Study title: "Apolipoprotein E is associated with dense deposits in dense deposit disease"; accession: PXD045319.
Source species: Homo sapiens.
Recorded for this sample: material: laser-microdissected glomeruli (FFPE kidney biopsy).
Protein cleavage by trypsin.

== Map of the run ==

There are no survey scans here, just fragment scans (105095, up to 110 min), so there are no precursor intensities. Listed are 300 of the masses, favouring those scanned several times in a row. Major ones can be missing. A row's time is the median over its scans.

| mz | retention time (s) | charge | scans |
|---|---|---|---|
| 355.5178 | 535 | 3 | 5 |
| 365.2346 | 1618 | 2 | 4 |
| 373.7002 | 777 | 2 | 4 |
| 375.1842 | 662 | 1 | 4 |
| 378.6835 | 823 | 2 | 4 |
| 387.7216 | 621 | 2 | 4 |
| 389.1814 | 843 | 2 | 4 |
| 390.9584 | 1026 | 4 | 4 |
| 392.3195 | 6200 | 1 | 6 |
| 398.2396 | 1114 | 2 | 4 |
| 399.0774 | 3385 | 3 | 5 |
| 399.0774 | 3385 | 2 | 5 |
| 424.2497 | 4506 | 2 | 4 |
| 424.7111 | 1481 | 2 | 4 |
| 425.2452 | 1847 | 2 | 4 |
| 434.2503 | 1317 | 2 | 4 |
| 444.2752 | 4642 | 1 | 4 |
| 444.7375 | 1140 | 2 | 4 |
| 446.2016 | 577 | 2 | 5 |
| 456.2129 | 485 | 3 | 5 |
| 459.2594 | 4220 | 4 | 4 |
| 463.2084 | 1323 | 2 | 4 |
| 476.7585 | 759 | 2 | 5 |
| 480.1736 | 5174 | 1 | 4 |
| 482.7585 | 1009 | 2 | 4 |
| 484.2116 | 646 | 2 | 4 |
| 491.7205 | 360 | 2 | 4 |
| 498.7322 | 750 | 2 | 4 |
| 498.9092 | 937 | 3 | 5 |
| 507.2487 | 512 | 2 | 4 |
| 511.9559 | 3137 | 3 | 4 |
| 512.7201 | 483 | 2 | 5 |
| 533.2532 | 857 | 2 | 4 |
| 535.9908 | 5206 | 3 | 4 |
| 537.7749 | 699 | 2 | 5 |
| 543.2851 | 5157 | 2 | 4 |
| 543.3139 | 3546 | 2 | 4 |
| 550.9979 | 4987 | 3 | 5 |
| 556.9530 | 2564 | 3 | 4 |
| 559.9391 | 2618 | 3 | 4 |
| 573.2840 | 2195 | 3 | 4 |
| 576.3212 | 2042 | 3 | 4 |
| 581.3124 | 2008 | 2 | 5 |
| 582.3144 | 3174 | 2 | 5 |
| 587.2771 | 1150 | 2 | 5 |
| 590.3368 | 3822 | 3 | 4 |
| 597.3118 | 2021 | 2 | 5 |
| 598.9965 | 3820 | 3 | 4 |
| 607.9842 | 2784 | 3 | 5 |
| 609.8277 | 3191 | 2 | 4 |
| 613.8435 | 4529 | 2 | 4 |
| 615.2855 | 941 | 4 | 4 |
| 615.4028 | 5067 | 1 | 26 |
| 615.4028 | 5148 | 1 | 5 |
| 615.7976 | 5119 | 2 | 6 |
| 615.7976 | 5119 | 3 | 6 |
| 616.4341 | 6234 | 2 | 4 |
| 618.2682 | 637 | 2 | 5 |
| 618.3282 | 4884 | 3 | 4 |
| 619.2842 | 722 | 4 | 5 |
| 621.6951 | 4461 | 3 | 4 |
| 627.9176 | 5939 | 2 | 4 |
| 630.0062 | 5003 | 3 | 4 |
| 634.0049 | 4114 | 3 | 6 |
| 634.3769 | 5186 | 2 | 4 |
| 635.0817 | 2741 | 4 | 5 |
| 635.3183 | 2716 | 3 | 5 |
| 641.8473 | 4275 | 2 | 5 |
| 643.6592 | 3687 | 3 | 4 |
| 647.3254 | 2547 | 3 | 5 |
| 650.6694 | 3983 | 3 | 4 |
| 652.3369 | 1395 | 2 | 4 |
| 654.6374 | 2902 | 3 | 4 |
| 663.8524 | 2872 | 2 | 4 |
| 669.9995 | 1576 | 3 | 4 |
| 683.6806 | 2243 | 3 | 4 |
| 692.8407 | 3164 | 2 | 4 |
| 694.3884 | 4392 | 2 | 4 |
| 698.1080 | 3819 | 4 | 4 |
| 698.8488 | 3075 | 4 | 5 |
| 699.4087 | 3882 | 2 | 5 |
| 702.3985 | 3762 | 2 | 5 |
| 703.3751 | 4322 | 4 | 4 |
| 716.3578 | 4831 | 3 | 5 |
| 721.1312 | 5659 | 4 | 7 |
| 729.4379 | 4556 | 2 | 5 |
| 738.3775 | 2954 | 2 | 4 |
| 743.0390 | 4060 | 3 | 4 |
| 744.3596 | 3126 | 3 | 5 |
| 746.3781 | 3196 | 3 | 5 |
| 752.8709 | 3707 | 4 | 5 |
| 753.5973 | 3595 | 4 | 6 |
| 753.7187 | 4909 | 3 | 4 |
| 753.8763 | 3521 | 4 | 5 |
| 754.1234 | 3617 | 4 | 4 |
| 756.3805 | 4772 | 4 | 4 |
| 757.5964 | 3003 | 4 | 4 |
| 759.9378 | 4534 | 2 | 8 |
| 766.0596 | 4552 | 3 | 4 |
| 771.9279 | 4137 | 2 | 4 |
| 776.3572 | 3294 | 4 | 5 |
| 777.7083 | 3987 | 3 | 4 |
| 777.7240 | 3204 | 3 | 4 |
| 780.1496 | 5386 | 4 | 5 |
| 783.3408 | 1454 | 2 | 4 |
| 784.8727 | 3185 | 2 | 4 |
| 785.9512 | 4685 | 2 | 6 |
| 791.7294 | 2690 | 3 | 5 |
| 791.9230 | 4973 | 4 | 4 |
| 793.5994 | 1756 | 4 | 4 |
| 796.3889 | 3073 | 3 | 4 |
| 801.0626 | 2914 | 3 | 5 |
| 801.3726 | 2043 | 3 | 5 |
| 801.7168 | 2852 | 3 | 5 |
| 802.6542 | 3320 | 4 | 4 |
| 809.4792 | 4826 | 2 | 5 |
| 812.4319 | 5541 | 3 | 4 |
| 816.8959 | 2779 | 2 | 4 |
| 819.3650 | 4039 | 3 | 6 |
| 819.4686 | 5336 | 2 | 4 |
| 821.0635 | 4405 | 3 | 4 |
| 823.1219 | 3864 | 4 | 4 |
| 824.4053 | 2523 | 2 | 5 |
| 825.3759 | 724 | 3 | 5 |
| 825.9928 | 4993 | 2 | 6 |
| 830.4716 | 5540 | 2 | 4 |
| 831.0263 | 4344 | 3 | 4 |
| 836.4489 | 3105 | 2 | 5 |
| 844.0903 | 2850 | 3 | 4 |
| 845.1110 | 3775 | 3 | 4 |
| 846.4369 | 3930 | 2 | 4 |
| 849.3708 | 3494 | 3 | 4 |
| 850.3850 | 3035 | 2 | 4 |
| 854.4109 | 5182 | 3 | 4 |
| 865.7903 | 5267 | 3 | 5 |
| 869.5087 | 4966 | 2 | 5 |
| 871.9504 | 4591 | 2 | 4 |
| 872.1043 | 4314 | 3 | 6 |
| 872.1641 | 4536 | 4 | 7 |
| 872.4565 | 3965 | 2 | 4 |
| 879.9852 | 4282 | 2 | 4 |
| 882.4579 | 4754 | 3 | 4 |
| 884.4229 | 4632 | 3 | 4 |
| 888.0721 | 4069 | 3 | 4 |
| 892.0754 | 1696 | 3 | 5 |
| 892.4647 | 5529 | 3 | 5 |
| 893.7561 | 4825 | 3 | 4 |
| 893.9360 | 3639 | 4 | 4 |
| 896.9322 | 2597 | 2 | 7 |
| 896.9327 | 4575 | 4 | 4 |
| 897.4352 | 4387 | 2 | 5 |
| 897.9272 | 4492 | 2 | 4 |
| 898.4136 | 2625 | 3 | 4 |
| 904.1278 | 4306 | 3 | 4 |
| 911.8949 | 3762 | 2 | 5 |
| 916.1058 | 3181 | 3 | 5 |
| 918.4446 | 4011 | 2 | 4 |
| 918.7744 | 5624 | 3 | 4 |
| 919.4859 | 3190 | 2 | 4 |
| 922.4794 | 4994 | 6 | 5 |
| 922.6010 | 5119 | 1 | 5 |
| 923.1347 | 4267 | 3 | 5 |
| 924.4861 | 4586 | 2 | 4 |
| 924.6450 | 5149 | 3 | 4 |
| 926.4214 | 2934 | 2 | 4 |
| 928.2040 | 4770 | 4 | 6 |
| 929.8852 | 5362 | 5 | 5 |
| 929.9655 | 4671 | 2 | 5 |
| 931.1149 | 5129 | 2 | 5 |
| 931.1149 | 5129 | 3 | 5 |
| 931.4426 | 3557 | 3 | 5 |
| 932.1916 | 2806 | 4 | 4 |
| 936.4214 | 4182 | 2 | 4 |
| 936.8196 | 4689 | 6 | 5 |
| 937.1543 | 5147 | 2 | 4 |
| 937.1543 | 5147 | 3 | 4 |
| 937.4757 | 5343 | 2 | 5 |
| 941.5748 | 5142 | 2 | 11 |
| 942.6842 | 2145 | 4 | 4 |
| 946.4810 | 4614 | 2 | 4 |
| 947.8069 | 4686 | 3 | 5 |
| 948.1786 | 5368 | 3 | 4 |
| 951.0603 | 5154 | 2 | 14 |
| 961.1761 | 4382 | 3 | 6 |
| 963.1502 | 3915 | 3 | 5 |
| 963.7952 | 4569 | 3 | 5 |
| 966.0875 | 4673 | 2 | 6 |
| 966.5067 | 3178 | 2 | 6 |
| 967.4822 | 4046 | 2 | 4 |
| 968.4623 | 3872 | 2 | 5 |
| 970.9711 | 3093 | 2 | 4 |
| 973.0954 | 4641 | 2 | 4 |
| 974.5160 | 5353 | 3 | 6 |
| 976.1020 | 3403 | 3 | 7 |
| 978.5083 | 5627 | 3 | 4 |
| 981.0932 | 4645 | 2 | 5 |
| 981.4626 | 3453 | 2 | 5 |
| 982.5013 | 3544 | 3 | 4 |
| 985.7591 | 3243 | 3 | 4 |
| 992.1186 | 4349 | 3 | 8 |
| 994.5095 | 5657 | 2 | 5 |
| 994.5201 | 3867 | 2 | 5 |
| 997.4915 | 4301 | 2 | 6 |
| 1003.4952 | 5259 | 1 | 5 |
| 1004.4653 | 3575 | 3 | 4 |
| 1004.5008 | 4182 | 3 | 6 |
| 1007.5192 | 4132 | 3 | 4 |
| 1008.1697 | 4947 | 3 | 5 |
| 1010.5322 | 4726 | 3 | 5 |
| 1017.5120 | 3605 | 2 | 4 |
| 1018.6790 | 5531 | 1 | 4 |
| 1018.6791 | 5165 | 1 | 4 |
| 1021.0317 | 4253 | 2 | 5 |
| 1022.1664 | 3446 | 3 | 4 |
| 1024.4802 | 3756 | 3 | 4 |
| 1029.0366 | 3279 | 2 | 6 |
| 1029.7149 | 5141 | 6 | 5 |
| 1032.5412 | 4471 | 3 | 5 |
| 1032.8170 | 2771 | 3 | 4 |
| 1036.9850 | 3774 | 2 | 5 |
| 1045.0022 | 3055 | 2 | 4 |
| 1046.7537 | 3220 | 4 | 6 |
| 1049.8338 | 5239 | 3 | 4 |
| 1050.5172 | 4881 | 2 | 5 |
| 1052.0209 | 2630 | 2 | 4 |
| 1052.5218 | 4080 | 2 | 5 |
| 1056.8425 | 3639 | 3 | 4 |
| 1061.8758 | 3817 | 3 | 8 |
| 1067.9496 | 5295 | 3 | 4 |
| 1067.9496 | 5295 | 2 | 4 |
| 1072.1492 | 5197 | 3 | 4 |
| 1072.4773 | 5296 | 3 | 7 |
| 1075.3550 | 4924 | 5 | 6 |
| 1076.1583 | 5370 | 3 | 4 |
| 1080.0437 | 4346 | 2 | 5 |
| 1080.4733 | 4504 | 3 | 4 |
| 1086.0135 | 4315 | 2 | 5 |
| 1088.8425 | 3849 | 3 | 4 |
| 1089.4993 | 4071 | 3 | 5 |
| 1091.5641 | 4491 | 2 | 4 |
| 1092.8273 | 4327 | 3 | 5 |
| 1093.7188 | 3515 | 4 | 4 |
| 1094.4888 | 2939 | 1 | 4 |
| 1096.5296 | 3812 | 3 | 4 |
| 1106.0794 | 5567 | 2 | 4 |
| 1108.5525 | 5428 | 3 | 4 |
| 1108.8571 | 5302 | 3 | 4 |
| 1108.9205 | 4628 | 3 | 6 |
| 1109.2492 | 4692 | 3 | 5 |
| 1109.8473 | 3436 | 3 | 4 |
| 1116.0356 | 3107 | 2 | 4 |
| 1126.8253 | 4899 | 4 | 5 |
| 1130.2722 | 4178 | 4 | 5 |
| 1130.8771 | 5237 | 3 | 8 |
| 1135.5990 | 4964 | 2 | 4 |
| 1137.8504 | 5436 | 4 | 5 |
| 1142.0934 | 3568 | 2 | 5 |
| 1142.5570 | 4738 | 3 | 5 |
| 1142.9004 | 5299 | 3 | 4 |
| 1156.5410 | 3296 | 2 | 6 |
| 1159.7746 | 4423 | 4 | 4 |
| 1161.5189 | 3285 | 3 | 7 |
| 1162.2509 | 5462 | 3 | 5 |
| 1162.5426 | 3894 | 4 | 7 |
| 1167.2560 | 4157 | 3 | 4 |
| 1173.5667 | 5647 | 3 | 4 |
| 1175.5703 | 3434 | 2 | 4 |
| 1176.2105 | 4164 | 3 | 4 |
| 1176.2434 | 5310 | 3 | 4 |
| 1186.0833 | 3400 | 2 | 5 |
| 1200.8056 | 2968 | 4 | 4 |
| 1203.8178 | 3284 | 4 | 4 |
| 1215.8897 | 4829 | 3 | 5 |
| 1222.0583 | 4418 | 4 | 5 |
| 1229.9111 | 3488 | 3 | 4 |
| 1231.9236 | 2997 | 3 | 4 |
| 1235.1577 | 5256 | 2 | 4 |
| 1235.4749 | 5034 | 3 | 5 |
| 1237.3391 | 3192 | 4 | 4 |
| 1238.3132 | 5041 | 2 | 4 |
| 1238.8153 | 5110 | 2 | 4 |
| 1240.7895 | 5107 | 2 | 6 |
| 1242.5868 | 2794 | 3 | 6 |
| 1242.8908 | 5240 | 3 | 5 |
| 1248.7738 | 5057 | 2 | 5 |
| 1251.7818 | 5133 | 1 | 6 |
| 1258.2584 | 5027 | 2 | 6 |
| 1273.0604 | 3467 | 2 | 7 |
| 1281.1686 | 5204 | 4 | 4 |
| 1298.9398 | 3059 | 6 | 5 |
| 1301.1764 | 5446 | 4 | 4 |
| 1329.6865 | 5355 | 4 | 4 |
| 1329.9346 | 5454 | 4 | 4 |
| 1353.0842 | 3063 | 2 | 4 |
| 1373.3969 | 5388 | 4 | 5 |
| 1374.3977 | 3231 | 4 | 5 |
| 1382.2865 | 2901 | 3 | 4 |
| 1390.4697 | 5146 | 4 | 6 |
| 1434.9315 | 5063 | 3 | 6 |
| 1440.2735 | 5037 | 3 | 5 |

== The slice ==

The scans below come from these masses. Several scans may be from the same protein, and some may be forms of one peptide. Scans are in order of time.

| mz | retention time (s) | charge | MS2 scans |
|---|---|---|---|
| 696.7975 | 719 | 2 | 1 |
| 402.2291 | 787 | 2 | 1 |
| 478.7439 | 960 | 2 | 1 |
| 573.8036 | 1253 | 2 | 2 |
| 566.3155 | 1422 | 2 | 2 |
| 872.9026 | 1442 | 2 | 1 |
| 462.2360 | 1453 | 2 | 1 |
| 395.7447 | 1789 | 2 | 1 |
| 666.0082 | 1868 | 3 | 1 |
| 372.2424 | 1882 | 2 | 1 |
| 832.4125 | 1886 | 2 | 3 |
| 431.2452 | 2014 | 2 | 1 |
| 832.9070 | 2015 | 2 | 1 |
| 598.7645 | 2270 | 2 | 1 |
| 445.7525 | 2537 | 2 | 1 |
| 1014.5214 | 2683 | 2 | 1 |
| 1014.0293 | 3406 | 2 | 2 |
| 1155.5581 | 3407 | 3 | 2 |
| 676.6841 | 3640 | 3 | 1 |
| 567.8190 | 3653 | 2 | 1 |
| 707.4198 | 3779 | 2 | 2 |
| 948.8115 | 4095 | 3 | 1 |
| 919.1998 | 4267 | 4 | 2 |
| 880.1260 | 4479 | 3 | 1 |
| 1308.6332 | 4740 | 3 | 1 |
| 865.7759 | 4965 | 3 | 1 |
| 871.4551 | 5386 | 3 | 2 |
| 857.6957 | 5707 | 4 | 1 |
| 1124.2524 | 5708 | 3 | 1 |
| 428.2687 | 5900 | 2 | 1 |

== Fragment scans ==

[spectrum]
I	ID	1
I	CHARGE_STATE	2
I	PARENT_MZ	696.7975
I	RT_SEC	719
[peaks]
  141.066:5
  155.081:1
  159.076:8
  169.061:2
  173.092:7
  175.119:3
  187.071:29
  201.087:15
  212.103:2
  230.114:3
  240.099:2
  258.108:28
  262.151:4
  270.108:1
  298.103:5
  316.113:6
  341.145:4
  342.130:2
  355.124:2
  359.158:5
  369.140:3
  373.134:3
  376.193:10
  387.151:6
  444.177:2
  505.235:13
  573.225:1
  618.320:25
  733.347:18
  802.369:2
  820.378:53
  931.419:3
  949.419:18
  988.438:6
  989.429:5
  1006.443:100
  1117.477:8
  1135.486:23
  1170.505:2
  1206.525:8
Ranking:
* ADAEGESDLENSR 99%
Protein: Talin-1 (TLN1, Q9Y490)
Peak labels:
| m/z | ion |
|---|---|
| 159.076 | a2+ |
| 169.061 | b2-H2O+ |
| 173.092 | internal AE-CO |
| 175.119 | y1+ |
| 187.071 | b2+ |
| 201.087 | internal AE |
| 230.114 | a3+ |
| 240.099 | b3-H2O+ |
| 258.108 | b3+ |
| 262.151 | y2+ |
| 298.103 | internal DAE-H2O |
| 316.113 | internal DAE |
| 359.158 | a4+ |
| 369.140 | b4-H2O+ |
| 373.134 | internal DAEG |
| 376.193 | y3+ |
| 387.151 | b4+ |
| 444.177 | b5+ |
| 505.235 | y4+ |
| 618.320 | y5+ |
| 733.347 | y6+ |
| 802.369 | y7-H2O+ |
| 820.378 | y7+ |
| 931.419 | y8-H2O+ |
| 949.419 | y8+ |
| 988.438 | y9-H2O+ |
| 1006.443 | y9+ |
| 1117.477 | y10-H2O+ |
| 1135.486 | y10+ |
| 1206.525 | y11+ |

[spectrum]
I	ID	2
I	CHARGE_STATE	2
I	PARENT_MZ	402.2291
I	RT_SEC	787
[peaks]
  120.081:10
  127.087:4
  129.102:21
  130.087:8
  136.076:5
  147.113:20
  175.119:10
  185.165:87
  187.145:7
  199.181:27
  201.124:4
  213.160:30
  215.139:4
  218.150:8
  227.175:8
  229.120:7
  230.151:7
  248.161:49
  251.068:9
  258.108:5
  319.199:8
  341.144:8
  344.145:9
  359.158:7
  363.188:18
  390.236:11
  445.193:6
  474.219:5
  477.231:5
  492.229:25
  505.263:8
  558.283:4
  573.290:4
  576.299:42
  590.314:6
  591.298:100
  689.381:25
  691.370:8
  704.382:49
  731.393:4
Ranking:
* VLVEDTK 99%
Protein: Talin-1 (TLN1, Q9Y490)
Peak labels:
| m/z | ion |
|---|---|
| 129.102 | y1-H2O+ |
| 130.087 | y1-NH3+ |
| 147.113 | y1+ |
| 185.165 | a2+ |
| 201.124 | internal VE-CO |
| 213.160 | b2+ |
| 229.120 | internal VE |
| 230.151 | y2-H2O+ |
| 248.161 | y2+ |
| 344.145 | internal VED |
| 363.188 | y3+ |
| 445.193 | internal VEDT |
| 474.219 | y4-H2O+ |
| 492.229 | y4+ |
| 573.290 | y5-H2O+ |
| 591.298 | y5+ |
| 704.382 | y6+ |
Probably mixed in: ILADATAK (2+), giving y2+ 218.150, b2+ 227.175, y3+ 319.199, y4+ 390.236, y5+ 505.263, y6+ 576.299, y7+ 689.381

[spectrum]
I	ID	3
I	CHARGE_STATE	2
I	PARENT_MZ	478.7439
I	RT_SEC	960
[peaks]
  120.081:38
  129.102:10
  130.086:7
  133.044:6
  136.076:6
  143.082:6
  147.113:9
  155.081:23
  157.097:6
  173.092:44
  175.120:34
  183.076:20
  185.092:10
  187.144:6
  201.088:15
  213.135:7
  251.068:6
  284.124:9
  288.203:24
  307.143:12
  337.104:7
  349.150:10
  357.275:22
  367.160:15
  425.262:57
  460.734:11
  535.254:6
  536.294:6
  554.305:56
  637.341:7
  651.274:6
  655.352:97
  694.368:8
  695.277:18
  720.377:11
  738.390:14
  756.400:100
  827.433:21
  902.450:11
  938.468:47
Ranking:
* EATTEHIR 99%
Protein: Talin-1 (TLN1, Q9Y490)
Peak labels:
| m/z | ion |
|---|---|
| 173.092 | a2+ |
| 175.120 | y1+ |
| 183.076 | b2-H2O+ |
| 201.088 | b2+ |
| 284.124 | b3-H2O+ |
| 288.203 | y2+ |
| 425.262 | y3+ |
| 536.294 | y4-H2O+ |
| 554.305 | y4+ |
| 637.341 | y5-H2O+ |
| 651.274 | b6-H2O+ |
| 655.352 | y5+ |
| 738.390 | y6-H2O+ |
| 756.400 | y6+ |
| 827.433 | y7+ |

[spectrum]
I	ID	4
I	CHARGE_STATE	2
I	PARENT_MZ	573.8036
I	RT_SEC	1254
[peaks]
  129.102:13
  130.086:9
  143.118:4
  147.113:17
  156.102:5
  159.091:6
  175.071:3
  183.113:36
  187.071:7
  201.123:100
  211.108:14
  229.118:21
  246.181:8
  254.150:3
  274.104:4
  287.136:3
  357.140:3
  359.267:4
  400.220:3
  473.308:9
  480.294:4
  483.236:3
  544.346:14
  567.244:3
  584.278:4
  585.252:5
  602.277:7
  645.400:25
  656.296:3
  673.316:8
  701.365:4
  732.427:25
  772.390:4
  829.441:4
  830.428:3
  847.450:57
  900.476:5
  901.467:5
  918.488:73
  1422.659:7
Ranking:
* EVAN(deam)STANLVK 99%
Protein: Talin-1 (TLN1, Q9Y490) (or a close relative)
Peak labels:
| m/z | ion |
|---|---|
| 129.102 | y1-H2O+ |
| 130.086 | y1-NH3+ |
| 147.113 | y1+ |
| 187.071 | internal AN(deam) |
| 201.123 | a2+ |
| 211.108 | b2-H2O+ |
| 229.118 | b2+ |
| 246.181 | y2+ |
| 274.104 | internal AN(deam)S |
| 287.136 | internal TAN |
| 359.267 | y3+ |
| 400.220 | internal TANL |
| 473.308 | y4+ |
| 544.346 | y5+ |
| 585.252 | b6-H2O+ |
| 645.400 | y6+ |
| 732.427 | y7+ |
| 829.441 | y8-H2O+ |
| 830.428 | y8-NH3+ |
| 847.450 | y8+ |
| 900.476 | y9-H2O+ |
| 901.467 | y9-NH3+ |
| 918.488 | y9+ |

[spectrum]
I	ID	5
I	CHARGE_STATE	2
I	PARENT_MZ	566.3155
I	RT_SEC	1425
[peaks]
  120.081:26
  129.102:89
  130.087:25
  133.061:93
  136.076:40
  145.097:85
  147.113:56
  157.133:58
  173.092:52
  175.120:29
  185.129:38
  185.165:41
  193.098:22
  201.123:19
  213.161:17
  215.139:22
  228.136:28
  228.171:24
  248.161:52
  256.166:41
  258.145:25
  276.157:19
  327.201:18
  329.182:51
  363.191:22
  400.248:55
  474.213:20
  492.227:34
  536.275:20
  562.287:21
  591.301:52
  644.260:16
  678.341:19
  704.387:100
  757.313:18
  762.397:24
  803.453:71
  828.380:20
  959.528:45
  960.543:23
Against scan 2, the neutral mass is about 328.17 Da heavier. Shared peaks include scan 2's y1+, y2+, y3+, y4+, y5+ and y6+.
Ranking:
* TAK(fo)VLVEDTK 90%
Protein: Talin-1 (TLN1, Q9Y490)
Peak labels:
| m/z | ion |
|---|---|
| 129.102 | y1-H2O+ |
| 130.087 | y1-NH3+ |
| 145.097 | a2+ |
| 147.113 | y1+ |
| 173.092 | b2+ |
| 185.165 | internal VL-CO |
| 213.161 | internal VL |
| 228.136 | internal AK(fo) |
| 228.171 | internal K(fo)V-CO |
| 248.161 | y2+ |
| 256.166 | internal K(fo)V |
| 327.201 | internal AK(fo)V |
| 329.182 | b3+ |
| 363.191 | y3+ |
| 474.213 | y4-H2O+ |
| 492.227 | y4+ |
| 591.301 | y5+ |
| 704.387 | y6+ |
| 803.453 | y7+ |
| 959.528 | y8+ |

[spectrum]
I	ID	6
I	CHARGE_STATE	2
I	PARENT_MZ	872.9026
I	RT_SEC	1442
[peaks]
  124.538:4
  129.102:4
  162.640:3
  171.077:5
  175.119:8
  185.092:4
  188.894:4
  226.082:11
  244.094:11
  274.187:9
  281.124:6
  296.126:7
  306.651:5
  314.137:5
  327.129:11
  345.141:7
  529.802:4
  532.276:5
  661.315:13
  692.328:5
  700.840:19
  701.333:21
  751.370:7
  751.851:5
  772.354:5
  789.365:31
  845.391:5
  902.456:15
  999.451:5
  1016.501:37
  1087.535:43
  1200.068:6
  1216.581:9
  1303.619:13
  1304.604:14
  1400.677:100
Ranking:
* ENTPSEANLQEEEVR 99%
Protein: RNA-binding protein with multiple splicing (RBPMS, Q93062)
Peak labels:
| m/z | ion |
|---|---|
| 175.119 | y1+ |
| 185.092 | internal PS |
| 226.082 | b2-H2O+ |
| 244.094 | b2+ |
| 274.187 | y2+ |
| 296.126 | internal PSE-H2O |
| 314.137 | internal PSE |
| 327.129 | b3-H2O+ |
| 345.141 | b3+ |
| 532.276 | y4+ |
| 661.315 | y5+ |
| 692.328 | y12-NH3++ |
| 700.840 | y12++ |
| 751.370 | y13++ |
| 772.354 | y6-NH3+ |
| 789.365 | y6+ |
| 902.456 | y7+ |
| 1016.501 | y8+ |
| 1087.535 | y9+ |
| 1216.581 | y10+ |
| 1303.619 | y11+ |
| 1400.677 | y12+ |

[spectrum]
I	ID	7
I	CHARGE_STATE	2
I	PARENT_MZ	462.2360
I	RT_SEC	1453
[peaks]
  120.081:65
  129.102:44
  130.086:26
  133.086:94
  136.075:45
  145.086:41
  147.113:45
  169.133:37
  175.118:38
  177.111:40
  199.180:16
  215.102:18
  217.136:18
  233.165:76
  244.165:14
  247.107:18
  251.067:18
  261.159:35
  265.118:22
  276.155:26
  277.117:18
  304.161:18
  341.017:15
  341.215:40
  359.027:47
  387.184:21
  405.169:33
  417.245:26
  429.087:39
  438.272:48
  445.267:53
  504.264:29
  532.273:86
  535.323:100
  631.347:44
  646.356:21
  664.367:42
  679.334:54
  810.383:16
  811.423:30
Ranking:
* LFMDIER 95%
Protein: Coiled-coil domain-containing protein 15 (CCDC15, Q0P6D6)
Peak labels:
| m/z | ion |
|---|---|
| 120.081 | F immonium |
| 175.118 | y1+ |
| 233.165 | a2+ |
| 261.159 | b2+ |
| 304.161 | y2+ |
| 417.245 | y3+ |
| 532.273 | y4+ |
| 810.383 | y6+ |
Probably mixed in: IFEPPPPK (2+), giving y1+ 147.113, y2+ 244.165, y3+ 341.215, y4+ 438.272, y5+ 535.323, y6+ 664.367

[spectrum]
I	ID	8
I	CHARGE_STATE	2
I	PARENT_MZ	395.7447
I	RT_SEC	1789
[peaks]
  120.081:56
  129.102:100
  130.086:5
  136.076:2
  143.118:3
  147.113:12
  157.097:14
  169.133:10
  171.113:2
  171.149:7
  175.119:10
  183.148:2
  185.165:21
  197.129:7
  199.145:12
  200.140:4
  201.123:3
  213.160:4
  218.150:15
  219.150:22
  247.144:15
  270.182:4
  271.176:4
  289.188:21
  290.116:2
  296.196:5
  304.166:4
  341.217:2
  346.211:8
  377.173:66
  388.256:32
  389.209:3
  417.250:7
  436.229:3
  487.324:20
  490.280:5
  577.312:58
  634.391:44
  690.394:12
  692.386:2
Ranking:
* GVFVVAAK 99%
Protein: 3-ketoacyl-CoA thiolase, mitochondrial (ACAA2, P42765)
Peak labels:
| m/z | ion |
|---|---|
| 120.081 | F immonium |
| 129.102 | a2+ |
| 130.086 | y1-NH3+ |
| 143.118 | internal VA-CO |
| 147.113 | y1+ |
| 157.097 | b2+ |
| 171.113 | internal VA |
| 171.149 | internal VV-CO |
| 199.145 | internal VV |
| 200.140 | y2-H2O+ |
| 201.123 | y2-NH3+ |
| 218.150 | y2+ |
| 219.150 | internal VF-CO |
| 247.144 | internal VF |
| 270.182 | internal VVA |
| 271.176 | y3-H2O+ |
| 289.188 | y3+ |
| 304.166 | b3+ |
| 341.217 | internal VVAA |
| 346.211 | internal VFV |
| 388.256 | y4+ |
| 417.250 | internal FVVA |
| 487.324 | y5+ |
| 634.391 | y6+ |

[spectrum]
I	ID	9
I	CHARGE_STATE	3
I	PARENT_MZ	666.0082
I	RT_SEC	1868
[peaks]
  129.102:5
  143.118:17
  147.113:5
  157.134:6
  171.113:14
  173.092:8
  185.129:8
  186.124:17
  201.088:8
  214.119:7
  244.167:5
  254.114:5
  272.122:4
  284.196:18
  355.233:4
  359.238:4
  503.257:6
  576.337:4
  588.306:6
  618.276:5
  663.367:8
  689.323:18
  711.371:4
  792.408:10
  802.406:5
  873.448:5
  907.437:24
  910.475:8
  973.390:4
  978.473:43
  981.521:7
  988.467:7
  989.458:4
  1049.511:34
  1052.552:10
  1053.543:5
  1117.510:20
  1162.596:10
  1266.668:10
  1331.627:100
Ranking:
* Q(deam)AAASATQTIAAAQHAASTPK 90%
Protein: Talin-1 (TLN1, Q9Y490)
Peak labels:
| m/z | ion |
|---|---|
| 129.102 | y1-H2O+ |
| 147.113 | y1+ |
| 173.092 | a2+ |
| 201.088 | b2+ |
| 244.167 | y2+ |
| 254.114 | b3-H2O+ |
| 272.122 | b3+ |
| 711.371 | y7+ |
| 910.475 | y9+ |
| 981.521 | y10+ |
| 1052.552 | y11+ |
| 1266.668 | y13+ |

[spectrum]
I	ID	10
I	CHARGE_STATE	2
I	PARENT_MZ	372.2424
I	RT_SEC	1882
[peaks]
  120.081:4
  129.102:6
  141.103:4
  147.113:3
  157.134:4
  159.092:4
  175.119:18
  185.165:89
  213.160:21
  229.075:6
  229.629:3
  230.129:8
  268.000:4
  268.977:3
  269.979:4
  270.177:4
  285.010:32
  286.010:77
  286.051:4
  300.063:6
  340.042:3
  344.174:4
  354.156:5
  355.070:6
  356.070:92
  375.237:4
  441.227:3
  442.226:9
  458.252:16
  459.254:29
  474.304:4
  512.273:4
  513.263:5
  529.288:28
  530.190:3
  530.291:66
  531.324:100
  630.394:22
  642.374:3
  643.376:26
Ranking:
* LVGVSLR 99%
Protein: Tyrosine-protein kinase receptor TYRO3 (TYRO3, Q06418)
Peak labels:
| m/z | ion |
|---|---|
| 175.119 | y1+ |
| 185.165 | a2+ |
| 213.160 | b2+ |
| 375.237 | y3+ |
| 474.304 | y4+ |
| 531.324 | y5+ |
| 630.394 | y6+ |

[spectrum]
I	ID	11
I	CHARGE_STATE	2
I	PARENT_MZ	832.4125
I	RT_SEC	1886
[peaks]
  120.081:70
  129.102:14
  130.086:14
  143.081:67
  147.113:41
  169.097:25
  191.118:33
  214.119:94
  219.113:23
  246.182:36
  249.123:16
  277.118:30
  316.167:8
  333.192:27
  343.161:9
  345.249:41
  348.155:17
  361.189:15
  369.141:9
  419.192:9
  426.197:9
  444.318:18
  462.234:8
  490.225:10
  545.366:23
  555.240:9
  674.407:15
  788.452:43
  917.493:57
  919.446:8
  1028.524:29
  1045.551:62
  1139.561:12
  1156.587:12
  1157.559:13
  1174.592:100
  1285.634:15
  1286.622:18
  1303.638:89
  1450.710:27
Ranking:
* AAAFEEQENETVVVK 99%
Protein: Talin-1 (TLN1, Q9Y490)
Peak labels:
| m/z | ion |
|---|---|
| 120.081 | F immonium |
| 129.102 | y1-H2O+ |
| 130.086 | y1-NH3+ |
| 143.081 | b2+ |
| 147.113 | y1+ |
| 191.118 | internal AF-CO |
| 214.119 | b3+ |
| 219.113 | internal AF |
| 246.182 | y2+ |
| 249.123 | internal FE-CO |
| 277.118 | internal FE |
| 333.192 | a4+ |
| 345.249 | y3+ |
| 348.155 | internal AFE |
| 361.189 | b4+ |
| 419.192 | internal AAFE |
| 444.318 | y4+ |
| 462.234 | a5+ |
| 490.225 | b5+ |
| 545.366 | y5+ |
| 674.407 | y6+ |
| 788.452 | y7+ |
| 917.493 | y8+ |
| 1028.524 | y9-NH3+ |
| 1045.551 | y9+ |
| 1156.587 | y10-H2O+ |
| 1157.559 | y10-NH3+ |
| 1174.592 | y10+ |
| 1285.634 | y11-H2O+ |
| 1286.622 | y11-NH3+ |
| 1303.638 | y11+ |
| 1450.710 | y12+ |

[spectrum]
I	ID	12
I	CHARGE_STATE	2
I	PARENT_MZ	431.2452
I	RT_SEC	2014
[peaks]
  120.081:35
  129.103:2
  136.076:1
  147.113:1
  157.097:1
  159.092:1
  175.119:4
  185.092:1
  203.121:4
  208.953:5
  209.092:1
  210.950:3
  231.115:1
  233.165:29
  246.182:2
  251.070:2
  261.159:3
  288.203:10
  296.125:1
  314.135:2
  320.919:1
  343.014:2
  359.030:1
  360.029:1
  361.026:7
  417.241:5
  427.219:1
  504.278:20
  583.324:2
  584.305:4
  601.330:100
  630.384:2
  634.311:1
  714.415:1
Ranking:
* FLPSELR 99%
Protein: Talin-1 (TLN1, Q9Y490)
Peak labels:
| m/z | ion |
|---|---|
| 120.081 | F immonium |
| 157.097 | internal PS-CO |
| 175.119 | y1+ |
| 185.092 | internal PS |
| 233.165 | a2+ |
| 261.159 | b2+ |
| 288.203 | y2+ |
| 296.125 | internal PSE-H2O |
| 314.135 | internal PSE |
| 417.241 | y3+ |
| 427.219 | internal LPSE |
| 504.278 | y4+ |
| 583.324 | y5-H2O+ |
| 584.305 | y5-NH3+ |
| 601.330 | y5+ |
| 714.415 | y6+ |

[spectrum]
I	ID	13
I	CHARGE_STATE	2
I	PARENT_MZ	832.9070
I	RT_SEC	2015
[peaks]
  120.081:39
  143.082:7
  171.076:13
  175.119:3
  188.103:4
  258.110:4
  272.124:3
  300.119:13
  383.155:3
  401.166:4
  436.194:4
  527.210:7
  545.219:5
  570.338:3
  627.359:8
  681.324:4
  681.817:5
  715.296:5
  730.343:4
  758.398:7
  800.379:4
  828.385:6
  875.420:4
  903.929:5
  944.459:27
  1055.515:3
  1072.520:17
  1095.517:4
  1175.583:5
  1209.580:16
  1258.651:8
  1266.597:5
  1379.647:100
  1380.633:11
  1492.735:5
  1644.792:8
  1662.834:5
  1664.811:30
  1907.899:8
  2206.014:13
Ranking: no reliable match

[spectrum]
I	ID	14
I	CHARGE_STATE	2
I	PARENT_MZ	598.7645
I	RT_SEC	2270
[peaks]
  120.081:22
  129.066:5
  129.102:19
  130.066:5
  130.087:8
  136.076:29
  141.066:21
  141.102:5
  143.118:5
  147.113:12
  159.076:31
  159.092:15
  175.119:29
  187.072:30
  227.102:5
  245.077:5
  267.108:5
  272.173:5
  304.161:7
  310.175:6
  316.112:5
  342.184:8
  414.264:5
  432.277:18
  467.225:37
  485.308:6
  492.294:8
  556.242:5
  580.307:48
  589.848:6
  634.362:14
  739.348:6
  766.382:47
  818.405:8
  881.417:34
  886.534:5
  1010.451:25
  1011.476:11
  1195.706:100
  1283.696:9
Ranking:
* GEEDWLYER 99%
Protein: Pyridoxine-5'-phosphate oxidase (PNPO, Q9NVS9)
Peak labels:
| m/z | ion |
|---|---|
| 136.076 | Y immonium |
| 159.076 | a2+ |
| 159.092 | W immonium |
| 175.119 | y1+ |
| 187.072 | b2+ |
| 245.077 | internal ED |
| 304.161 | y2+ |
| 316.112 | b3+ |
| 467.225 | y3+ |
| 580.307 | y4+ |
| 766.382 | y5+ |
| 881.417 | y6+ |
| 1010.451 | y7+ |

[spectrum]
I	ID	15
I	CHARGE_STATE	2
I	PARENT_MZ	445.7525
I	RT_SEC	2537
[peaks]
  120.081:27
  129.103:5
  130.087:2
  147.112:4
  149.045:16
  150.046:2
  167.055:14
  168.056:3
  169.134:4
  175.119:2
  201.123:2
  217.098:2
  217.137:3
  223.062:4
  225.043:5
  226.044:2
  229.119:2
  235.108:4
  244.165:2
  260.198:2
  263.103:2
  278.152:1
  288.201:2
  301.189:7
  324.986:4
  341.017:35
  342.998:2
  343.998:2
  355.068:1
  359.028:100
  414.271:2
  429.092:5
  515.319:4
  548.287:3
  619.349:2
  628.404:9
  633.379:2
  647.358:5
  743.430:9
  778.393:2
Ranking:
* FDITIGPK 99%
Protein: AP-3 complex subunit mu-1 (AP3M1, Q9Y2T2)
Peak labels:
| m/z | ion |
|---|---|
| 120.081 | F immonium |
| 129.103 | y1-H2O+ |
| 130.087 | y1-NH3+ |
| 147.112 | y1+ |
| 235.108 | a2+ |
| 244.165 | y2+ |
| 263.103 | b2+ |
| 301.189 | y3+ |
| 414.271 | y4+ |
| 515.319 | y5+ |
| 628.404 | y6+ |
| 743.430 | y7+ |

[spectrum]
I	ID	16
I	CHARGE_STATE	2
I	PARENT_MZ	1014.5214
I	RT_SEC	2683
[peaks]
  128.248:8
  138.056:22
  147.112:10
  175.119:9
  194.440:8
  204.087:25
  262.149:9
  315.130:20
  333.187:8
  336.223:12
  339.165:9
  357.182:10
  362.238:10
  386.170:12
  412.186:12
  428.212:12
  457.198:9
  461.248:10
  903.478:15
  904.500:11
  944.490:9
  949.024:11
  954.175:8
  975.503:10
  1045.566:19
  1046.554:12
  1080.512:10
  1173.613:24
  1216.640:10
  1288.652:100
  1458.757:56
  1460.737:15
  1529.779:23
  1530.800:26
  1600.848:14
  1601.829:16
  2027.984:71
Ranking:
* LNEAAAGLN(deam)QAATELVQASR 95%
Protein: Talin-1 (TLN1, Q9Y490)
Peak labels:
| m/z | ion |
|---|---|
| 175.119 | y1+ |
| 262.149 | y2+ |
| 315.130 | internal NEA |
| 333.187 | y3+ |
| 339.165 | b3-H2O+ |
| 357.182 | b3+ |
| 386.170 | internal NEAA |
| 428.212 | b4+ |
| 461.248 | y4+ |
| 903.478 | y8+ |
| 1045.566 | y10+ |
| 1173.613 | y11+ |
| 1288.652 | y12+ |
| 1458.757 | y14+ |
| 1529.779 | y15+ |
| 1600.848 | y16+ |

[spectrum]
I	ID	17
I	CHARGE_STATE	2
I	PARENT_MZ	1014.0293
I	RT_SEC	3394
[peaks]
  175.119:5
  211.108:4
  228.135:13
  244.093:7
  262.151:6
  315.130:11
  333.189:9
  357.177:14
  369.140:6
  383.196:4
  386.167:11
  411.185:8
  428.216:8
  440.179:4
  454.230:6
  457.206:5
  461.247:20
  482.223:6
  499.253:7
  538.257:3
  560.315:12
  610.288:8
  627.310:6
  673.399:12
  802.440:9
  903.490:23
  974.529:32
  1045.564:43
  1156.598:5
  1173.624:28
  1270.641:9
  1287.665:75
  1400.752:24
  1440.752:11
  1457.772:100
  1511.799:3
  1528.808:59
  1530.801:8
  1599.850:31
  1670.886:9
Against scan 16, this peptide measures about 0.98 Da lighter. The peaks in common include scan 16's b4+, y1+, y2+, y3+, y4+, y8+, y10+ and y11+. Moved by the same mass: scan 16's y12+ to 1287.665, y14+ to 1457.772, y15+ to 1528.808, y16+ to 1599.850.
Ranking:
* LNEAAAGLNQAATELVQASR 99%
Protein: Talin-1 (TLN1, Q9Y490)
Peak labels:
| m/z | ion |
|---|---|
| 175.119 | y1+ |
| 211.108 | b2-NH3+ |
| 228.135 | b2+ |
| 244.093 | internal NE |
| 262.151 | y2+ |
| 315.130 | internal NEA |
| 333.189 | y3+ |
| 357.177 | b3+ |
| 386.167 | internal NEAA |
| 411.185 | b4-NH3+ |
| 428.216 | b4+ |
| 461.247 | y4+ |
| 482.223 | b5-NH3+ |
| 499.253 | b5+ |
| 560.315 | y5+ |
| 610.288 | b7-NH3+ |
| 627.310 | b7+ |
| 673.399 | y6+ |
| 802.440 | y7+ |
| 903.490 | y8+ |
| 974.529 | y9+ |
| 1045.564 | y10+ |
| 1156.598 | y11-NH3+ |
| 1173.624 | y11+ |
| 1270.641 | y12-NH3+ |
| 1287.665 | y12+ |
| 1400.752 | y13+ |
| 1440.752 | y14-NH3+ |
| 1457.772 | y14+ |
| 1528.808 | y15+ |
| 1599.850 | y16+ |
| 1670.886 | y17+ |

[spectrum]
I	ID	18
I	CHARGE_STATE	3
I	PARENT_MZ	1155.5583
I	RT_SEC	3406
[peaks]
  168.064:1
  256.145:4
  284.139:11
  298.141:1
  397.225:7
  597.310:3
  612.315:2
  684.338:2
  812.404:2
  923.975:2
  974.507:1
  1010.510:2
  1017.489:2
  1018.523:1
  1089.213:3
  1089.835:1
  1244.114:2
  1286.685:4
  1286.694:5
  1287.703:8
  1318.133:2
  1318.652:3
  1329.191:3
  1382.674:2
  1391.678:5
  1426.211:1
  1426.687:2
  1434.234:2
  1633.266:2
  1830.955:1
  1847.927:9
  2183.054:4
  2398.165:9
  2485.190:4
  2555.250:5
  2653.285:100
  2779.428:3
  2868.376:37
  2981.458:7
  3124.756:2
Ranking: unassigned

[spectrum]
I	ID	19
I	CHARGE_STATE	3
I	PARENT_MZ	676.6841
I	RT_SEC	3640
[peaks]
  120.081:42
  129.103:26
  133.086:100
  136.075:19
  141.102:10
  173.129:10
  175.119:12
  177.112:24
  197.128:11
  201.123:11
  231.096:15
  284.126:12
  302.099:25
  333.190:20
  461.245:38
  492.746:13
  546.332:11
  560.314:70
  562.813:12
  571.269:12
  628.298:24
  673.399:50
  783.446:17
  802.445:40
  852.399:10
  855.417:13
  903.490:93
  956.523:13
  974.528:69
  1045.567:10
Same neutral mass as scan 16, at another charge, but 16 min later. A modification may sit on another residue here, which would move the fragments between the two sites. The peaks in common include scan 16's y1+, y3+, y4+, y8+ and y10+.
Ranking:
* LN(deam)EAAAGLNQAATELVQASR 85%
* LNEAAAGLN(deam)QAATELVQASR 5%
Protein: Talin-1 (TLN1, Q9Y490)
Peak labels for the first candidate:
| m/z | ion |
|---|---|
| 175.119 | y1+ |
| 201.123 | a2+ |
| 231.096 | internal TE |
| 333.190 | y3+ |
| 461.245 | y4+ |
| 560.314 | y5+ |
| 571.269 | b6+ |
| 628.298 | b7+ |
| 673.399 | y6+ |
| 802.445 | y7+ |
| 855.417 | b9+ |
| 903.490 | y8+ |
| 956.523 | y9-H2O+ |
| 974.528 | y9+ |
| 1045.567 | y10+ |

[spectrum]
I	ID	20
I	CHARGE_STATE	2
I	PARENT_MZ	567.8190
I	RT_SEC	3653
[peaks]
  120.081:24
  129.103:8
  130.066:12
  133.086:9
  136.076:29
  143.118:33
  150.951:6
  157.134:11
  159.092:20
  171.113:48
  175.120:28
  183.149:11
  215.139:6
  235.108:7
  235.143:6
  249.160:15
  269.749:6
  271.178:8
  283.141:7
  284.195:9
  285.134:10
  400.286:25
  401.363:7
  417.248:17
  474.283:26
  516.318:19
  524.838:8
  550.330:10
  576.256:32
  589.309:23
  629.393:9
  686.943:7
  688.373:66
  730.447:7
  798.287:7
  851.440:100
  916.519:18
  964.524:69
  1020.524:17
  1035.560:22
Ranking:
* VALYVDWIR 99%
Protein: Myeloblastin (PRTN3, P24158)
Peak labels:
| m/z | ion |
|---|---|
| 136.076 | Y immonium |
| 143.118 | a2+ |
| 159.092 | W immonium |
| 171.113 | b2+ |
| 175.120 | y1+ |
| 271.178 | y2-NH3+ |
| 284.195 | b3+ |
| 474.283 | y3+ |
| 589.309 | y4+ |
| 688.373 | y5+ |
| 851.440 | y6+ |
| 964.524 | y7+ |
| 1035.560 | y8+ |

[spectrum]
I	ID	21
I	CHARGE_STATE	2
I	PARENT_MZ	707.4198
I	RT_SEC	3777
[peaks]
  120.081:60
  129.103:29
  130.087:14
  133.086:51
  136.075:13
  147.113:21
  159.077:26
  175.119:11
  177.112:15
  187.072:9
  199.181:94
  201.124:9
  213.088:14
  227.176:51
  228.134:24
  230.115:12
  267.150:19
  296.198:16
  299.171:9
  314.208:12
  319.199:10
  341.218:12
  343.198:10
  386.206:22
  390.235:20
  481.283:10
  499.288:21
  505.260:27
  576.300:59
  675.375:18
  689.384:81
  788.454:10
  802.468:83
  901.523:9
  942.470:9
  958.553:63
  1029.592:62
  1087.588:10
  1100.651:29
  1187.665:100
Ranking:
* LLSAAK(fo)ILADATAK 90%
Protein: Talin-1 (TLN1, Q9Y490)
Peak labels:
| m/z | ion |
|---|---|
| 129.103 | y1-H2O+ |
| 130.087 | y1-NH3+ |
| 147.113 | y1+ |
| 159.077 | internal SA |
| 187.072 | internal AD |
| 199.181 | a2+ |
| 201.124 | y2-NH3+ |
| 227.176 | b2+ |
| 228.134 | internal AK(fo) |
| 230.115 | internal SAA |
| 296.198 | b3-H2O+ |
| 299.171 | internal AAK(fo) |
| 314.208 | b3+ |
| 319.199 | y3+ |
| 341.218 | internal AK(fo)I |
| 343.198 | internal LSAA |
| 386.206 | internal SAAK(fo) |
| 390.235 | y4+ |
| 505.260 | y5+ |
| 576.300 | y6+ |
| 689.384 | y7+ |
| 802.468 | y8+ |
| 958.553 | y9+ |
| 1029.592 | y10+ |
| 1187.665 | y12+ |

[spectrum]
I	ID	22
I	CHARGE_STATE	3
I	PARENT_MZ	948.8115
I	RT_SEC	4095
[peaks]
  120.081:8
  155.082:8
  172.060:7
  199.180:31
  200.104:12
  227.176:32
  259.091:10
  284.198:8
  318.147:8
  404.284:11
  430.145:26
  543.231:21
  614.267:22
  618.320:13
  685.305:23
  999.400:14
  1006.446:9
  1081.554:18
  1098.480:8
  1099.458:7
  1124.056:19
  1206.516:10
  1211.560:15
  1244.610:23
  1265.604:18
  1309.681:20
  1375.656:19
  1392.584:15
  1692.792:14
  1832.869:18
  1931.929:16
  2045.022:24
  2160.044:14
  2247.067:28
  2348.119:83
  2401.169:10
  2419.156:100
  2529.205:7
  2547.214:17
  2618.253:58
Relative to scan 1, the neutral mass is about 1451.83 Da heavier. Recurring here: scan 1's y5+, y9+ and y11+.
Ranking:
* ILAQATSDLVNAIK(me)ADAEGESDLENSR 85%
Protein: Talin-1 (TLN1, Q9Y490)
Peak labels:
| m/z | ion |
|---|---|
| 199.180 | a2+ |
| 200.104 | internal AQ |
| 227.176 | b2+ |
| 618.320 | y5+ |
| 1006.446 | y9+ |
| 1206.516 | y11+ |
| 1265.604 | y24-NH3++ |
| 1392.584 | y13+ |
| 1832.869 | y17+ |
| 1931.929 | y18+ |
| 2045.022 | y19+ |
| 2160.044 | y20+ |
| 2247.067 | y21+ |
| 2348.119 | y22+ |
| 2401.169 | y23-H2O+ |
| 2419.156 | y23+ |
| 2529.205 | y24-H2O+ |
| 2547.214 | y24+ |
| 2618.253 | y25+ |

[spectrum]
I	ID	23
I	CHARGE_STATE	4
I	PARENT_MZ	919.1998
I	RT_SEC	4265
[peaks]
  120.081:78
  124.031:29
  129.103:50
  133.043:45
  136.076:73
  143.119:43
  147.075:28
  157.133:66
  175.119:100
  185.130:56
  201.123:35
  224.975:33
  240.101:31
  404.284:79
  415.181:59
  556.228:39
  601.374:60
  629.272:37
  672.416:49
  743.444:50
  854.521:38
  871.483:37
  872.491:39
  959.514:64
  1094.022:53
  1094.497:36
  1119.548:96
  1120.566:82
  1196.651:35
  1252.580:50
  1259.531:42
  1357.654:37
Ranking:
* LADDVDLEQVANETHGHVGADLAALC(cam)SEAALQ(deam)AIR 85%
Protein: Transitional endoplasmic reticulum ATPase (VCP, P55072)
Peak labels:
| m/z | ion |
|---|---|
| 133.043 | C(cam) immonium |
| 157.133 | a2+ |
| 175.119 | y1+ |
| 185.130 | b2+ |
| 415.181 | b4+ |
| 601.374 | y5+ |
| 629.272 | b6+ |
| 672.416 | y6+ |
| 743.444 | y7+ |
| 872.491 | y8+ |
| 959.514 | y9+ |
| 1094.022 | b21++ |
| 1119.548 | y10+ |
| 1357.654 | y13-NH3+ |

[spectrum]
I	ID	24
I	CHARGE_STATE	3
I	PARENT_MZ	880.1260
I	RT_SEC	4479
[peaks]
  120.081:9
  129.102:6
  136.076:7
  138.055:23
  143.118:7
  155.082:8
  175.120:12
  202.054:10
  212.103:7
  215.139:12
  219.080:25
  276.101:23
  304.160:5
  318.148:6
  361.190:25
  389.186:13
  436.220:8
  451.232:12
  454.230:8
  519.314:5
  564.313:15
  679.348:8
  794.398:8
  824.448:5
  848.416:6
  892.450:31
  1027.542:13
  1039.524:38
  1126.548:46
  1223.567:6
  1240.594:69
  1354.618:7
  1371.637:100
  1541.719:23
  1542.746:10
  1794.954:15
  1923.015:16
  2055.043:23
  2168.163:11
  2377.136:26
Ranking: unassigned

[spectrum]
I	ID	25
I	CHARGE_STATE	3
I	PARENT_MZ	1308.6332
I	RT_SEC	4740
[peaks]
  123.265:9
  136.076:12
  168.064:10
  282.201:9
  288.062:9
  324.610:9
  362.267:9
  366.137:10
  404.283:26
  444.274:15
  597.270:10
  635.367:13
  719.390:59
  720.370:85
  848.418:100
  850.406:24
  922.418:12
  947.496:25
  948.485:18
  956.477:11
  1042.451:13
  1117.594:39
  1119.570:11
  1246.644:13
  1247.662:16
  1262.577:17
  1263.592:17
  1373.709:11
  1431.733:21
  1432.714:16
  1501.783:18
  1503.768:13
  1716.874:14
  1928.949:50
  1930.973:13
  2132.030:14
Ranking:
* ALC(cam)GFTEAAAQAAYLVGVSDPNSQAGQQ(deam)GLVEPTQFAR 25%
* ALC(cam)GFTEAAAQAAYLVGVSDPN(deam)SQAGQQGLVEPTQFAR 10%
Protein: Talin-1 (TLN1, Q9Y490), if the peptide is right
Peak labels for the first candidate:
| m/z | ion |
|---|---|
| 136.076 | Y immonium |
| 719.390 | y6+ |
| 848.418 | y7+ |
| 947.496 | y8+ |
| 956.477 | y18-NH3++ |
| 1117.594 | y10+ |
| 1246.644 | y11+ |
| 1262.577 | b13+ |
| 1431.733 | y13+ |
| 1928.949 | y18+ |

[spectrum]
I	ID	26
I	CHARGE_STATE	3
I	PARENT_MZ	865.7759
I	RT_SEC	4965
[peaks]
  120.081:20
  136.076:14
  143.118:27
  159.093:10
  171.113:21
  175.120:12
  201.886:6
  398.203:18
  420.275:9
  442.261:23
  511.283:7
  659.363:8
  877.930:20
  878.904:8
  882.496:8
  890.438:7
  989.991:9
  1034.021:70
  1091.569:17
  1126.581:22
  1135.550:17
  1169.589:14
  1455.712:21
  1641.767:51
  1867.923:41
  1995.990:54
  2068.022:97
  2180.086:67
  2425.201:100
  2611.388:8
Ranking:
* AVSSAIAQLLGEVAQGNENYAGIAAR, carrying a sodium ion in place of a proton (+21.982 Da) at an undetermined site 40%
Protein: Talin-1 (TLN1, Q9Y490), if the peptide is right
Peak labels:
| m/z | ion |
|---|---|
| 136.076 | Y immonium |
| 143.118 | a2+ |
| 171.113 | b2+ |
| 175.120 | y1+ |
| 398.203 | b5-H2O+ |
| 511.283 | b6-H2O+ |
| 877.930 | y17++ |
| 989.991 | y19-NH3++ |
| 1034.021 | y20++ |
| 1169.589 | y23++ |
| 1455.712 | y14+ |
| 1641.767 | y16+ |
| 1867.923 | y18+ |
| 1995.990 | y19+ |
| 2180.086 | y21+ |
| 2425.201 | y24+ |

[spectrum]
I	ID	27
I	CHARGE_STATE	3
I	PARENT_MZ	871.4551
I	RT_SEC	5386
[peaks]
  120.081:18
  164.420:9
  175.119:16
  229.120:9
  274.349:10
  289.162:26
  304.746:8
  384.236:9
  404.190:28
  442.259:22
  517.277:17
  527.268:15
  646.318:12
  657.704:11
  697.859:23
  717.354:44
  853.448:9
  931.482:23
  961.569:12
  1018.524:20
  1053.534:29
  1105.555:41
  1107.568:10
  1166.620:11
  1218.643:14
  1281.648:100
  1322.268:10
Ranking:
* GGLRPGSLDAEIDLLSSTLAELN(deam)GGR 99%
Protein: Thyroid receptor-interacting protein 6 (TRIP6, Q15654)
Peak labels:
| m/z | ion |
|---|---|
| 175.119 | y1+ |
| 229.120 | internal LD |
| 289.162 | y3+ |
| 384.236 | b4+ |
| 404.190 | y4+ |
| 517.277 | y5+ |
| 527.268 | b11++ |
| 646.318 | y6+ |
| 697.859 | b14++ |
| 717.354 | y7+ |
| 853.448 | b9+ |
| 931.482 | y9+ |
| 1018.524 | y10+ |
| 1053.534 | b11+ |
| 1105.555 | y11+ |
| 1166.620 | b12+ |
| 1218.643 | y12+ |
| 1281.648 | b13+ |

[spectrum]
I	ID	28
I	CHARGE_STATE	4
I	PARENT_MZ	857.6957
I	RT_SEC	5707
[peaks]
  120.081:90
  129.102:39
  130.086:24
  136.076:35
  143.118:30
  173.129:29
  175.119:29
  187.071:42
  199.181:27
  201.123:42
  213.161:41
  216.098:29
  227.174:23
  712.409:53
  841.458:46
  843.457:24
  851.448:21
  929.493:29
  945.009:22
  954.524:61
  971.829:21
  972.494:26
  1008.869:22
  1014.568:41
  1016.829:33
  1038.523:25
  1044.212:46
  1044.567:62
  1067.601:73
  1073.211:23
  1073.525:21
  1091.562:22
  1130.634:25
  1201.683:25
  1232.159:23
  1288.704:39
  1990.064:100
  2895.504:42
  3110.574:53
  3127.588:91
Ranking:
* EGISQEALHTQMLTAVQEISH(cam)LIEPLANAAR 35%
Protein: Talin-1 (TLN1, Q9Y490), if the peptide is right
Peak labels:
| m/z | ion |
|---|---|
| 175.119 | y1+ |
| 187.071 | b2+ |
| 712.409 | y7+ |
| 841.458 | y8+ |
| 851.448 | y15-NH3++ |
| 945.009 | y17++ |
| 954.524 | y9+ |
| 971.829 | y26+++ |
| 1067.601 | y10+ |
| 1232.159 | y22++ |
| 1990.064 | y18+ |
| 2895.504 | y26-H2O+ |
| 3110.574 | y28-H2O+ |

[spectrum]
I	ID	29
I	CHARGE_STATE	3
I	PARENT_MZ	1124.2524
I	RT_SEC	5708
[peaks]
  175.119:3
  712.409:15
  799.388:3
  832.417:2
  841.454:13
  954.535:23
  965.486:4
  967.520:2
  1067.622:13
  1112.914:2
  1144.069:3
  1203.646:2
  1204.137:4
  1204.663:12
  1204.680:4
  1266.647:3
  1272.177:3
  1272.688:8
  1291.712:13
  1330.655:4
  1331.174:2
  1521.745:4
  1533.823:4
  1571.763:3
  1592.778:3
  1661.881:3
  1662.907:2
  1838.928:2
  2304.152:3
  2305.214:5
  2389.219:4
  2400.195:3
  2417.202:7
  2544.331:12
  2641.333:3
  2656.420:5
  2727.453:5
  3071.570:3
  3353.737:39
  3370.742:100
Ranking:
* EGISQEALHTQMLTAVQEISHLIEPLANAAR 99%
Protein: Talin-1 (TLN1, Q9Y490)
Peak labels:
| m/z | ion |
|---|---|
| 175.119 | y1+ |
| 712.409 | y7+ |
| 841.454 | y8+ |
| 954.535 | y9+ |
| 1067.622 | y10+ |
| 1144.069 | b21-NH3++ |
| 1203.646 | y22++ |
| 1204.137 | y22++ 13C |
| 1204.680 | y11+ |
| 1272.177 | y23++ |
| 1272.688 | y23++ 13C |
| 1291.712 | y12+ |
| 1521.745 | b14-H2O+ |
| 1533.823 | y14+ |
| 1592.778 | b15-H2O+ |
| 1661.881 | y15+ |
| 2304.152 | b21+ |
| 2305.214 | y21+ |
| 2389.219 | y22-NH3+ |
| 2400.195 | b22-NH3+ |
| 2417.202 | b22+ |
| 2641.333 | b24-H2O+ |
| 2656.420 | y24+ |
| 2727.453 | y25+ |
| 3071.570 | y28+ |
| 3370.742 | parent+ |

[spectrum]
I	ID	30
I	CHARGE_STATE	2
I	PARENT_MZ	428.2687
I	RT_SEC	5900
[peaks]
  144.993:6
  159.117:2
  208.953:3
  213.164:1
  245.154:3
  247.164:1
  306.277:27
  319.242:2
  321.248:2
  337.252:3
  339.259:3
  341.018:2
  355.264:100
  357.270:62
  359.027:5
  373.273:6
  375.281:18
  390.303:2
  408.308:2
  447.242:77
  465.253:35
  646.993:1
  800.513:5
Ranking: not identified

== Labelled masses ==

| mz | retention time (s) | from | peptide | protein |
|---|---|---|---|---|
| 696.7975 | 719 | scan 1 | ADAEGESDLENSR | TLN1 |
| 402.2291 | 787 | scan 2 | VLVEDTK | TLN1 |
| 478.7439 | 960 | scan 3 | EATTEHIR | TLN1 |
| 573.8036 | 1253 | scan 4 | EVAN(deam)STANLVK | TLN1 (or a close relative) |
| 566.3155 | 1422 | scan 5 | TAK(fo)VLVEDTK | TLN1 |
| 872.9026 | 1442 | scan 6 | ENTPSEANLQEEEVR | RBPMS |
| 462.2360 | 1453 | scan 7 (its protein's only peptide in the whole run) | LFMDIER | CCDC15 (rests on one peptide) |
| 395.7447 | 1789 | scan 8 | GVFVVAAK | ACAA2 |
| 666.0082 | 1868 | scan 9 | Q(deam)AAASATQTIAAAQHAASTPK | TLN1 |
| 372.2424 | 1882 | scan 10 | LVGVSLR | TYRO3 |
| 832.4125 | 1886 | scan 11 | AAAFEEQENETVVVK | TLN1 |
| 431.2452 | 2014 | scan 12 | FLPSELR | TLN1 |
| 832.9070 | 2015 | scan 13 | not assigned | - |
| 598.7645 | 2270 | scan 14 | GEEDWLYER | PNPO |
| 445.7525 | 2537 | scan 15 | FDITIGPK | AP3M1 |
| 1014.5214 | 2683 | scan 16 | LNEAAAGLN(deam)QAATELVQASR | TLN1 |
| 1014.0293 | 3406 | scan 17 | LNEAAAGLNQAATELVQASR | TLN1 |
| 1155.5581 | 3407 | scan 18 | not assigned | - |
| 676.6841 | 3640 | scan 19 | LN(deam)EAAAGLNQAATELVQASR (site uncertain) | TLN1 |
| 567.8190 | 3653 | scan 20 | VALYVDWIR | PRTN3 |
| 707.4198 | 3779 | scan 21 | LLSAAK(fo)ILADATAK | TLN1 |
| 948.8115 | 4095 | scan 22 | ILAQATSDLVNAIK(me)ADAEGESDLENSR | TLN1 |
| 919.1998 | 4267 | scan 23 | LADDVDLEQVANETHGHVGADLAALC(cam)SEAALQ(deam)AIR | VCP |
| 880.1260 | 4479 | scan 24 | not assigned | - |
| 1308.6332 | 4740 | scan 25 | ALC(cam)GFTEAAAQAAYLVGVSDPNSQAGQQ(deam)GLVEPTQFAR (only a guess) | TLN1, if the peptide is right |
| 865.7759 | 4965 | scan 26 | AVSSAIAQLLGEVAQGNENYAGIAAR, carrying a sodium ion in place of a proton (+21.982 Da) at an undetermined site (only a guess) | TLN1, if the peptide is right |
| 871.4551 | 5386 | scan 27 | GGLRPGSLDAEIDLLSSTLAELN(deam)GGR | TRIP6 |
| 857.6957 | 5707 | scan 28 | EGISQEALHTQMLTAVQEISH(cam)LIEPLANAAR (only a guess) | TLN1, if the peptide is right |
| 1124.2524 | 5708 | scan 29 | EGISQEALHTQMLTAVQEISHLIEPLANAAR | TLN1 |
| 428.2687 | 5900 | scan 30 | not assigned | - |

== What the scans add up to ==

- Scans 1, 2, 3, 4, 5, 9, 11, 12, 16, 17, 19, 21, 22 and 29: 12 peptides of Talin-1 (TLN1, Q9Y490). These scans cover residues 828-854, 856-869, 923-943, 1242-1261, 1531-1541, 1691-1721, 2022-2031, 2147-2154, 2477-2491 and 2532-2538 of its 2541 residues. 1 of the peptides could also come from a close relative. Scans 25, 26 and 28 may belong here too.